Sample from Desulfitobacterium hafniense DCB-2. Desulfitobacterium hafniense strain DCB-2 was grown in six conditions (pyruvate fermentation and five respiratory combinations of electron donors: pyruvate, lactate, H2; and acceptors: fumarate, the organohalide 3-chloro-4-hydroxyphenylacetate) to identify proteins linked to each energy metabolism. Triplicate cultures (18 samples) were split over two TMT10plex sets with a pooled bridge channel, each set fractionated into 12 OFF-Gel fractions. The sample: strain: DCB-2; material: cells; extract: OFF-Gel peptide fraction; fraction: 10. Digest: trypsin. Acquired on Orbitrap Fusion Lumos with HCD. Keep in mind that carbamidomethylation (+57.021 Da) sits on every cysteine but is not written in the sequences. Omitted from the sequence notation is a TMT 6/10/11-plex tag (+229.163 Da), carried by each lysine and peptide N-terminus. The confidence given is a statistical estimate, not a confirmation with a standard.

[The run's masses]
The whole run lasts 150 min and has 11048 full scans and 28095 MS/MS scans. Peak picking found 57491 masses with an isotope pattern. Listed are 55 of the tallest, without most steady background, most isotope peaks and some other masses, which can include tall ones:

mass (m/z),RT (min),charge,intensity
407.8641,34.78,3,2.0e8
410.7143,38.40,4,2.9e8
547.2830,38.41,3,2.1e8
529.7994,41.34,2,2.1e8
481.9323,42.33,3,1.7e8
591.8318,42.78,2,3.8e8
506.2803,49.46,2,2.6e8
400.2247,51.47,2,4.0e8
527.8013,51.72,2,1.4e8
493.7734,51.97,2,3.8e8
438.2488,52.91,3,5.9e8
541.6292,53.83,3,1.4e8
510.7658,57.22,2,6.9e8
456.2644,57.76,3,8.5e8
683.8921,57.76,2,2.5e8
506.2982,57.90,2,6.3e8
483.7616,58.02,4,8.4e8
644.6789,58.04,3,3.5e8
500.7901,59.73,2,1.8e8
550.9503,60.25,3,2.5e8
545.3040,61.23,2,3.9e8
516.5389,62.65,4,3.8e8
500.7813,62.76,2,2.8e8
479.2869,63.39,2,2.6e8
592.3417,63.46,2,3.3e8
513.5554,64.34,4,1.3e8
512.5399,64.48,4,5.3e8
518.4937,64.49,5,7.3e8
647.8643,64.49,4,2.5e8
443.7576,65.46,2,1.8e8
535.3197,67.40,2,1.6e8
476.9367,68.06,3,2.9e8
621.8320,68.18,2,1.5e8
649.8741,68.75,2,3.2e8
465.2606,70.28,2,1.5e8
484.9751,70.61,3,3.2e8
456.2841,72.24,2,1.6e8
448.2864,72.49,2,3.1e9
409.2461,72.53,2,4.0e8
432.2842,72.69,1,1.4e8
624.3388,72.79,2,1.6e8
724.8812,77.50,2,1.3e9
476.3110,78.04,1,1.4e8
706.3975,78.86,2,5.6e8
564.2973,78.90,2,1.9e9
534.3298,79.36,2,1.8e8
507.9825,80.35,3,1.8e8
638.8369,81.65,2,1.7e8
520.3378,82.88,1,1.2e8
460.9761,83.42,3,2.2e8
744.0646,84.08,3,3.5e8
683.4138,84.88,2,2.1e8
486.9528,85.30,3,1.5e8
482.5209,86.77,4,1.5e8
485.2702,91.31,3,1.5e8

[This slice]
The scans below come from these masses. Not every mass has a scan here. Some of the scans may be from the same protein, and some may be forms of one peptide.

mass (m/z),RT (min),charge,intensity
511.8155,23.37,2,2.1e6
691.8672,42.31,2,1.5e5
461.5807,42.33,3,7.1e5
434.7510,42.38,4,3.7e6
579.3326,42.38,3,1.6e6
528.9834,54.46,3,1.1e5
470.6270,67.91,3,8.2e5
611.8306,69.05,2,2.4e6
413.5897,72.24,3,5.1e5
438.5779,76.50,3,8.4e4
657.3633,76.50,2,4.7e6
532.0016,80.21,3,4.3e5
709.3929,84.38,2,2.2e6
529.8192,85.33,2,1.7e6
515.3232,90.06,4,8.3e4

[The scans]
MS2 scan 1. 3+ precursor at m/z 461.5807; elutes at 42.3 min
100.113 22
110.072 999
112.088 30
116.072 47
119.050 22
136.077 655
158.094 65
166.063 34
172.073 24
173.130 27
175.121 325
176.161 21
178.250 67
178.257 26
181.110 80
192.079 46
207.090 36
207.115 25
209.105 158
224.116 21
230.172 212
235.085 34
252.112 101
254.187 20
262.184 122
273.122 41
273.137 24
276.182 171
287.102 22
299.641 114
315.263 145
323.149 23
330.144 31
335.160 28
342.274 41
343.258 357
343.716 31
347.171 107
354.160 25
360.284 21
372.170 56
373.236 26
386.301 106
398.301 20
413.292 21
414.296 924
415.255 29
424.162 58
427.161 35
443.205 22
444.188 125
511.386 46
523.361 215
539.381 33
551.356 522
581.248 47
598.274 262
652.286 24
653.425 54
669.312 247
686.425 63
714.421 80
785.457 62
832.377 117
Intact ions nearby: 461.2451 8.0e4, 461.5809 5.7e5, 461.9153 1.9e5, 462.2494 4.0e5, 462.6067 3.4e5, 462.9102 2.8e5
Assignment: IAHYAHNGDR
How sure: near certain, 99%
Fragment assignments: immonium H 110.072 | immonium R-NH3 112.088 | immonium Y 136.077 | y1-NH3 158.094 | int(NG) 172.073 | y1 175.121 | int(AH-CO) 181.110 | int(AH) 209.105 | int(HN-CO) 224.116 | cleaved tag 230.172 | int(HN) 252.112 | y2-NH3 273.122 | b3++ 276.182 | int(NGD) 287.102 | y5++ 299.641 | a1 315.263 | int(AHN) 323.149 | y3-NH3 330.144 | y6++ 335.160 | b1 343.258 | y3 347.171 | int(AHY) 372.170 | a2 386.301 | b2 414.296 | int(HNGD) 424.162 | y4-H2O 443.205 | y4-NH3 444.188 | a3 523.361 | b3 551.356 | y5-NH3 581.248 | y5 598.274 | y6-NH3 652.286 | y6 669.312 | a4 686.425 | b4 714.421 | b5 785.457 | y7 832.377

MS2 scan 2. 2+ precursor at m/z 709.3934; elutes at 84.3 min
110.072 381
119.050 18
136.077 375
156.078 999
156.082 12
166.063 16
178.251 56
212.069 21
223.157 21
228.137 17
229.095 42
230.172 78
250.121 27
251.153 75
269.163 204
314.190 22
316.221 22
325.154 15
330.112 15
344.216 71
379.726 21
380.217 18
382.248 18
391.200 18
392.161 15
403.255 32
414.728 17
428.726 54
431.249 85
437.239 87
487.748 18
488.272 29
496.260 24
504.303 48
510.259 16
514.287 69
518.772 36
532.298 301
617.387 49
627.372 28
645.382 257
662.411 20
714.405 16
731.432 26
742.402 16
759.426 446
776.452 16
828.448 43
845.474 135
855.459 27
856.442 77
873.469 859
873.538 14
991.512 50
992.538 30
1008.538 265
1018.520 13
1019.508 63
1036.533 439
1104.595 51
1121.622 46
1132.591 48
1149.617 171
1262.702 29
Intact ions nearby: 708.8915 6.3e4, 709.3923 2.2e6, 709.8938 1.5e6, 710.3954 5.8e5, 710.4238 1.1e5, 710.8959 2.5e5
Assignment: NSTLNNYLLH
How sure: near certain, 99%
Fragment assignments: immonium H 110.072 | immonium Y 136.077 | y1 156.078 | int(LN) 228.137 | int(NN) 229.095 | cleaved tag 230.172 | y2-H2O 251.153 | y2 269.163 | a1 316.221 | b1 344.216 | y3 382.248 | int(NYL) 391.200 | int(NNY) 392.161 | a2 403.255 | b2 431.249 | a3 504.303 | b3-H2O 514.287 | b3 532.298 | a4 617.387 | b4-H2O 627.372 | b4 645.382 | a5 731.432 | b5-NH3 742.402 | b5 759.426 | a6 845.474 | b6-H2O 855.459 | b6-NH3 856.442 | b6 873.469 | a7 1008.538 | b7-H2O 1018.520 | b7-NH3 1019.508 | b7 1036.533 | a8 1121.622 | b8-NH3 1132.591 | b8 1149.617 | b9 1262.702

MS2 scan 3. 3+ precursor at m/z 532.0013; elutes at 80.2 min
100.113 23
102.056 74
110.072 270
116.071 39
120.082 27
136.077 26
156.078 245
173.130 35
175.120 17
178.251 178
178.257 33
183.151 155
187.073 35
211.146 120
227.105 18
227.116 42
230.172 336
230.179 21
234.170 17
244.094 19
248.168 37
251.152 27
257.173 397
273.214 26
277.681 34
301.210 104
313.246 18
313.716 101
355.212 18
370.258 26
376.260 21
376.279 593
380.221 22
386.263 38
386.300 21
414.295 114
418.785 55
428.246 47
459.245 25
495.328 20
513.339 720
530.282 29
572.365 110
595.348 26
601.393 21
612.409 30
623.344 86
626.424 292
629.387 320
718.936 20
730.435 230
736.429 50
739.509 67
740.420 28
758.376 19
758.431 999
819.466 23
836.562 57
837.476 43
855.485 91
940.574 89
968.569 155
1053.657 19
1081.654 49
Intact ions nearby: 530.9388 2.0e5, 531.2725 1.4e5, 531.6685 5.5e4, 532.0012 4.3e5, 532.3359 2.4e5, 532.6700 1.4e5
Assignment: ALTGGEPLLHK
How sure: near certain, 99%
Fragment assignments: immonium E 102.056 | immonium H 110.072 | int(PL-CO) 183.151 | int(GE) 187.073 | int(PL) 211.146 | int(EP) 227.105 | cleaved tag 230.172 | int(GGE) 244.094 | int(LH) 251.152 | y2++ 257.173 | a1 273.214 | b1 301.210 | y3++ 313.716 | y4++ 370.258 | y1 376.279 | a2 386.300 | b2 414.295 | y5++ 418.785 | y2-H2O 495.328 | y2 513.339 | b4 572.365 | a5 601.393 | y3 626.424 | b5 629.387 | a6 730.435 | y4 739.509 | b6-H2O 740.420 | b6 758.431 | y5 836.562 | b7-H2O 837.476 | b7 855.485 | a8 940.574 | b8 968.569 | a9 1053.657 | b9 1081.654

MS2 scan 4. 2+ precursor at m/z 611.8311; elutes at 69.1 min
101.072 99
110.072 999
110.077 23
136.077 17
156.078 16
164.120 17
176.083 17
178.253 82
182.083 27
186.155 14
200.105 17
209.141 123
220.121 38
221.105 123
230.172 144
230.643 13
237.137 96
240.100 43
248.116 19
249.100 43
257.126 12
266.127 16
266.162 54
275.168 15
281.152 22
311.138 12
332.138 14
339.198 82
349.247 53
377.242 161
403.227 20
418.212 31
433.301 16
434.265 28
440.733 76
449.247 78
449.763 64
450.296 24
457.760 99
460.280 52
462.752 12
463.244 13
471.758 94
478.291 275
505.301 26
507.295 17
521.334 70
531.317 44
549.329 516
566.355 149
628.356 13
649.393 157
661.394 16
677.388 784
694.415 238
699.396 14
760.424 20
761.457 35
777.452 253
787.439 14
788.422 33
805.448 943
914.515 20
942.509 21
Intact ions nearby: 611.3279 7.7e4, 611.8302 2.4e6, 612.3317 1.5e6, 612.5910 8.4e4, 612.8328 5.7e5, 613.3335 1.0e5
Assignment: FTAQQHVY
How sure: near certain, 99%
Fragment assignments: immonium Q 101.072 | immonium H 110.072 | immonium Y 136.077 | y1 182.083 | int(AQ) 200.105 | int(HV-CO) 209.141 | cleaved tag 230.172 | int(HV) 237.137 | int(QQ) 257.126 | int(QH) 266.127 | y2 281.152 | a1 349.247 | b1 377.242 | y3 418.212 | a2 450.296 | b2-H2O 460.280 | b6-H2O++ 462.752 | b6-NH3++ 463.244 | b6++ 471.758 | b2 478.291 | a3 521.334 | b3-H2O 531.317 | b3 549.329 | a4 649.393 | b4 677.388 | a5 777.452 | b5-H2O 787.439 | b5-NH3 788.422 | b5 805.448 | a6 914.515 | b6 942.509

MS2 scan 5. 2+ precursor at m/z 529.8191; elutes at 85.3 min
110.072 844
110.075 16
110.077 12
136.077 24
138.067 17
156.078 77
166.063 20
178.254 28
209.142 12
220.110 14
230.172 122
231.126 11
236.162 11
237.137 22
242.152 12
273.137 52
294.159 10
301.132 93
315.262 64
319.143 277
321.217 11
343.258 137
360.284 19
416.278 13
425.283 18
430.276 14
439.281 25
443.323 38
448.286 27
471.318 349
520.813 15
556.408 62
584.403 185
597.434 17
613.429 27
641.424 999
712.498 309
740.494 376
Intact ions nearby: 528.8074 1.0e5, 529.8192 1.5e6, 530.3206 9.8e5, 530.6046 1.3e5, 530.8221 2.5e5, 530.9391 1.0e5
Assignment: LQLGVHY
How sure: near certain, 98%
Fragment assignments: immonium H 110.072 | immonium Y 136.077 | int(VH-CO) 209.142 | cleaved tag 230.172 | int(VH) 237.137 | int(QL) 242.152 | int(GVH) 294.159 | y2-H2O 301.132 | a1 315.262 | y2 319.143 | b1 343.258 | b6-H2O++ 430.276 | b6++ 439.281 | a2 443.323 | b2 471.318 | precursor-H2O++ 520.813 | a3 556.408 | b3 584.403 | a4 613.429 | b4 641.424 | a5 712.498 | b5 740.494

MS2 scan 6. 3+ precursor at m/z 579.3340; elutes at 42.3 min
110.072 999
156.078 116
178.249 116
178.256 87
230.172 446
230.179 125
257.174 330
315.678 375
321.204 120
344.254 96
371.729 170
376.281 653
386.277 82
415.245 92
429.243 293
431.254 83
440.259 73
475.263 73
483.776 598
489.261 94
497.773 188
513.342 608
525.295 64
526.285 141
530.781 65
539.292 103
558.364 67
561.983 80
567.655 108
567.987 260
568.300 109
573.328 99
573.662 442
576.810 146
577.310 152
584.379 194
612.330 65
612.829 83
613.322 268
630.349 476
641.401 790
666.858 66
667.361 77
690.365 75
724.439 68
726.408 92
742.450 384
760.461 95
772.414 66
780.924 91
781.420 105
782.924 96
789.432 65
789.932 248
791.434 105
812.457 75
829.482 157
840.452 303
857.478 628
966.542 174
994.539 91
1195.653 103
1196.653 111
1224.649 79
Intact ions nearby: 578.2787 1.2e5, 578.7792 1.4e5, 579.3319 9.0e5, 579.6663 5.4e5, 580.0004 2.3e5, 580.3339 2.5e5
Assignment: REDLNHTGAHK
How sure: near certain, 99%
Fragment assignments: immonium H 110.072 | cleaved tag 230.172 | y2++ 257.174 | b3++ 315.678 | y4++ 321.204 | y5++ 371.729 | y1 376.281 | b1 386.277 | b5++ 429.243 | y6-H2O++ 431.254 | y6++ 440.259 | b6-NH3++ 489.261 | b6++ 497.773 | y2 513.342 | b7-H2O++ 539.292 | b8-NH3++ 568.300 | precursor-H2O+++ 573.328 | precursor-NH3+++ 573.662 | b8++ 576.810 | b8++ isotope 577.310 | y3 584.379 | b9++ 612.330 | b9++ isotope 612.829 | b3-NH3 613.322 | b3 630.349 | y4 641.401 | y10-H2O++ 666.858 | y10-H2O++ isotope 667.361 | y5-H2O 724.439 | b4-NH3 726.408 | y5 742.450 | a5 829.482 | b5-NH3 840.452 | b5 857.478 | a6 966.542 | b6 994.539

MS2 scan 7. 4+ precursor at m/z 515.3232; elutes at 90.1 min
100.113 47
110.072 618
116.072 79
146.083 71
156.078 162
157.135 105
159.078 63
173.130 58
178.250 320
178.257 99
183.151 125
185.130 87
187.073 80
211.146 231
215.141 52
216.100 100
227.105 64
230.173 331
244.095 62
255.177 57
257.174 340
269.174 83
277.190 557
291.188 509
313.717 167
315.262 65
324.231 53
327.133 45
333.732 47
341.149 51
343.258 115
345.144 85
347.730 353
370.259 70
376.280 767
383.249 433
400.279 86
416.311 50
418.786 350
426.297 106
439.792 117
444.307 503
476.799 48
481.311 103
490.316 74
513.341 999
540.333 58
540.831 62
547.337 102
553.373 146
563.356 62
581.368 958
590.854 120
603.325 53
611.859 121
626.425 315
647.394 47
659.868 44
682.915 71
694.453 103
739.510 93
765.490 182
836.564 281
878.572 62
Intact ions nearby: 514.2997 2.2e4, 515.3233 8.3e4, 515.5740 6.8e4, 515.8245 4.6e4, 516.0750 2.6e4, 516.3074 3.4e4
Compared with scan 3, this peptide measures about 464.28 Da heavier. The peaks in common include that scan's y2, y2++, y3, y3++, y4, y4++, y5 and y5++. Shifted by that mass: scan 3's b1 to 765.490 (b5 here), b2 to 878.572 (b6 here).
Assignment: LTHLALTGGEPLLHK
How sure: near certain, 99%
Fragment assignments: immonium H 110.072 | int(LA-CO) 157.135 | int(TG) 159.078 | int(PL-CO) 183.151 | int(LA) 185.130 | int(GE) 187.073 | int(PL) 211.146 | int(LT) 215.141 | int(TGG) 216.100 | int(EP) 227.105 | cleaved tag 230.173 | int(GGE) 244.095 | y2++ 257.174 | b3++ 291.188 | y3++ 313.717 | a1 315.262 | int(PLL) 324.231 | int(GGEP) 341.149 | b1 343.258 | int(TGGE) 345.144 | b4++ 347.730 | y4++ 370.259 | y1 376.280 | b5++ 383.249 | a2 416.311 | y5++ 418.786 | b2-H2O 426.297 | b6++ 439.792 | b2 444.307 | b7-H2O++ 481.311 | b7++ 490.316 | y2 513.341 | y8++ 540.333 | y8++ isotope 540.831 | b9++ 547.337 | a3 553.373 | b3-H2O 563.356 | b3 581.368 | y9++ 590.854 | b10++ 611.859 | y3 626.425 | y10++ 647.394 | y11++ 682.915 | b4 694.453 | y4 739.510 | b5 765.490 | y5 836.564 | b6 878.572

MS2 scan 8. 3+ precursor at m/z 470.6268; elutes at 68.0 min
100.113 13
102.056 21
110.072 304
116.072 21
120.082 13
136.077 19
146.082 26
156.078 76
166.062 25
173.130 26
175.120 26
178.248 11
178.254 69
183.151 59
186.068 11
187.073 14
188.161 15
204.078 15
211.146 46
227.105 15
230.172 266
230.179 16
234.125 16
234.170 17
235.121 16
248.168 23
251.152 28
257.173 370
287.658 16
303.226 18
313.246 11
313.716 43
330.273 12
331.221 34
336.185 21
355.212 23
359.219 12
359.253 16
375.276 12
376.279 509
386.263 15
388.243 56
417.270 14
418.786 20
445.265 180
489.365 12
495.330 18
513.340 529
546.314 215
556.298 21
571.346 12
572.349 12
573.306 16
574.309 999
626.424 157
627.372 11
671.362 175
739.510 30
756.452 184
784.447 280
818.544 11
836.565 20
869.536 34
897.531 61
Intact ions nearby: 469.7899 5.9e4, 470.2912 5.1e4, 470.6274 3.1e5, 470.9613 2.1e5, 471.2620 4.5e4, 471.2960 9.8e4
Relative to scan 3, the neutral mass is about 184.12 Da lighter. Recurring here: that scan's y1, y2, y2++, y3, y3++, y4, y5 and y5++. Shifted by that mass: scan 3's b4 to 388.243 (b2 here), b5 to 445.265 (b3 here), b6 to 574.309 (b4 here), b7 to 671.362 (b5 here), b8 to 784.447 (b6 here).
Assignment: TGGEPLLHK
How sure: near certain, 99%
Fragment assignments: immonium E 102.056 | immonium H 110.072 | int(PL-CO) 183.151 | int(GE) 187.073 | int(PL) 211.146 | int(EP) 227.105 | cleaved tag 230.172 | int(LH) 251.152 | y2++ 257.173 | a1 303.226 | y3++ 313.716 | b1 331.221 | y1-NH3 359.253 | y1 376.279 | b2 388.243 | a3 417.270 | y5++ 418.786 | b3 445.265 | y2-H2O 495.330 | y2 513.340 | a4 546.314 | b4-H2O 556.298 | b4 574.309 | y3 626.424 | b5 671.362 | y4 739.510 | a6 756.452 | b6 784.447 | y5 836.565 | a7 869.536 | b7 897.531

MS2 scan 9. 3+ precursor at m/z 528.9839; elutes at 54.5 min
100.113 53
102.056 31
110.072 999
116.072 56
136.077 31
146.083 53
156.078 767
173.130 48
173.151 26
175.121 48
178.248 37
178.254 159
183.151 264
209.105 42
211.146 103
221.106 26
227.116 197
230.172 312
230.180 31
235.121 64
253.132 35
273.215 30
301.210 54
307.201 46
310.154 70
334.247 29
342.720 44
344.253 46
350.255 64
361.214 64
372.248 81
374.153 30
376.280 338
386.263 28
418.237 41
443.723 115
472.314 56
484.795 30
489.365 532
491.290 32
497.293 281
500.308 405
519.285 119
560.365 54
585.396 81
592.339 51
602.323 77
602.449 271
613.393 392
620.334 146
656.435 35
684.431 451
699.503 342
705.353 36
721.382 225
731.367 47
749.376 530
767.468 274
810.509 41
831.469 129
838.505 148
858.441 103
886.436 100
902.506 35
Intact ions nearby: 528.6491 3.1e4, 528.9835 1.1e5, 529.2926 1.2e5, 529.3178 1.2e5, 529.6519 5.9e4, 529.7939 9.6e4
Assignment: MGTTEHPLLK
How sure: near certain, 99%
Fragment assignments: immonium E 102.056 | immonium H 110.072 | int(PL-CO) 183.151 | int(PL) 211.146 | cleaved tag 230.172 | int(HP) 235.121 | y4++ 350.255 | b1 361.214 | y1 376.280 | b2 418.237 | b6++ 443.723 | y2 489.365 | a3 491.290 | b3 519.285 | a4 592.339 | b4-H2O 602.323 | y3 602.449 | b4 620.334 | y4 699.503 | a5 721.382 | b5-H2O 731.367 | b5 749.376 | a6 858.441 | b6 886.436

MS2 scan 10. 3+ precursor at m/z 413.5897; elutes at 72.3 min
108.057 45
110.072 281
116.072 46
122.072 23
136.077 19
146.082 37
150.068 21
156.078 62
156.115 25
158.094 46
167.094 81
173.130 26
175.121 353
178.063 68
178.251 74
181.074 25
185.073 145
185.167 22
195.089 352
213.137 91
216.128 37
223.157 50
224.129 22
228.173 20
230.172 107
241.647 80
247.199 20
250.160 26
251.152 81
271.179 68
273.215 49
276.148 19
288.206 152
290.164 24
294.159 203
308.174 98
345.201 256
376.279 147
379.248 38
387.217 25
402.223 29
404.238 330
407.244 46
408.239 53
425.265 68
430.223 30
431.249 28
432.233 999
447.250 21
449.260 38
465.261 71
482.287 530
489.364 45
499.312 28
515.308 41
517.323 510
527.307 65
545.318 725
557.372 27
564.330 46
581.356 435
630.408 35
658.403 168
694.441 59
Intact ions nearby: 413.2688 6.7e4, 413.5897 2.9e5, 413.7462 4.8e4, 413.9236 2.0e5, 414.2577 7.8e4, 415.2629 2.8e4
Assignment: DSIIVGHLR
How sure: near certain, 99%
Fragment assignments: immonium H 110.072 | y1-NH3 158.094 | int(GH-CO) 167.094 | y1 175.121 | int(GH) 195.089 | y3++ 213.137 | int(HL-CO) 223.157 | cleaved tag 230.172 | y4++ 241.647 | int(HL) 251.152 | y2-NH3 271.179 | y2 288.206 | int(VGH) 294.159 | int(GHL) 308.174 | b1 345.201 | a2 404.238 | int(IVGH) 407.244 | y3-NH3 408.239 | y3 425.265 | b2 432.233 | y4-NH3 465.261 | y4 482.287 | a3 517.323 | b3-H2O 527.307 | b3 545.318 | y5-NH3 564.330 | y5 581.356 | a4 630.408 | b4 658.403 | y6 694.441

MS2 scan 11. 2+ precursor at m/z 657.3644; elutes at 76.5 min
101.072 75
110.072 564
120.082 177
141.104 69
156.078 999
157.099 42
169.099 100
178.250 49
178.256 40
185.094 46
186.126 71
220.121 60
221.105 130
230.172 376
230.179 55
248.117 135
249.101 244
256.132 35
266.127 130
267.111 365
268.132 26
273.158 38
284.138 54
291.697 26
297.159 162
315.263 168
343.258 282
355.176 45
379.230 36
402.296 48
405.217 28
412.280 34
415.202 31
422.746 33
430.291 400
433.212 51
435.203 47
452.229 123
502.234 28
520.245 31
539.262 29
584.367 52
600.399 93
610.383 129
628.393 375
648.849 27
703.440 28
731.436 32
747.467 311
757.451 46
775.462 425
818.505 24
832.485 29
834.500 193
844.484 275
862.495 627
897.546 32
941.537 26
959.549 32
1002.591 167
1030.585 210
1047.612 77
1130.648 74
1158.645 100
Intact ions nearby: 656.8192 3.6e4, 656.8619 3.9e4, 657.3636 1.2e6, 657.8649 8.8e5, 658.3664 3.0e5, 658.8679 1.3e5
Assignment: ISPTFSPAQH
How sure: near certain, 99%
Fragment assignments: immonium Q 101.072 | immonium H 110.072 | immonium F 120.082 | int(PA-CO) 141.104 | y1 156.078 | int(SP-CO) 157.099 | int(PA) 169.099 | int(SP) 185.094 | cleaved tag 230.172 | int(SPA) 256.132 | y2-H2O 266.127 | y2-NH3 267.111 | y2 284.138 | int(PAQ) 297.159 | a1 315.263 | b1 343.258 | y3 355.176 | a2 402.296 | b2-H2O 412.280 | b2 430.291 | int(SPTF) 433.212 | y4-NH3 435.203 | y4 452.229 | y5 539.262 | a4 600.399 | b4-H2O 610.383 | b4 628.393 | precursor-NH3++ 648.849 | a5 747.467 | b5-H2O 757.451 | b5 775.462 | a6 834.500 | b6-H2O 844.484 | b6 862.495 | b7-H2O 941.537 | b7 959.549 | a8 1002.591 | b8 1030.585 | a9 1130.648 | b9 1158.645

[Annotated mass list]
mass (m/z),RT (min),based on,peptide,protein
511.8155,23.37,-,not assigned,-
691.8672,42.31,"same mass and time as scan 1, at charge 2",IAHYAHNGDR,Molybdopterin oxidoreductase (B8FW62)
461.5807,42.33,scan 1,IAHYAHNGDR,Molybdopterin oxidoreductase (B8FW62)
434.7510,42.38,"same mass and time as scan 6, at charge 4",REDLNHTGAHK,trpB
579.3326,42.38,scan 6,REDLNHTGAHK,trpB
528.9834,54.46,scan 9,MGTTEHPLLK,mtgA
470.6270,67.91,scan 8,TGGEPLLHK,Radical SAM domain protein (B8FYM5)
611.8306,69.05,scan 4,FTAQQHVY,mtgA
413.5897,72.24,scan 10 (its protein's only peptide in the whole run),DSIIVGHLR,Uncharacterized protein (B8FWZ6) (rests on one peptide)
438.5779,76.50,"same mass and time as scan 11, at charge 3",ISPTFSPAQH,trpB
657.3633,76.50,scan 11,ISPTFSPAQH,trpB
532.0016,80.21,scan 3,ALTGGEPLLHK,Radical SAM domain protein (B8FYM5)
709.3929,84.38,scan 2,NSTLNNYLLH,Molybdopterin oxidoreductase (B8FW62)
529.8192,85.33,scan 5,LQLGVHY,Radical SAM domain protein (B8FYM5)
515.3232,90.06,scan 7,LTHLALTGGEPLLHK,Radical SAM domain protein (B8FYM5)

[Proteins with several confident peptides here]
- Scans 1 and 2: 2 peptides of Molybdopterin oxidoreductase (Dhaf_2648, B8FW62). These scans cover residues 50-59 and 301-310 of its 747 residues.
- Scans 3, 5, 7 and 8: 4 peptides of Radical SAM domain protein (Dhaf_2925, B8FYM5). These scans cover residues 138-152 and 315-321 of its 440 residues.
- Scans 4 and 9: 2 peptides of [methyl-Co(III) glycine betaine-specific corrinoid protein]--tetrahydrofolate methyltransferase (mtgA, Q24SP6). These scans cover residues 4-11 and 295-304 of its 306 residues.
- Scans 6 and 11: 2 peptides of Tryptophan synthase beta chain (trpB, B8FVH6). These scans cover residues 84-94 and 368-377 of its 399 residues.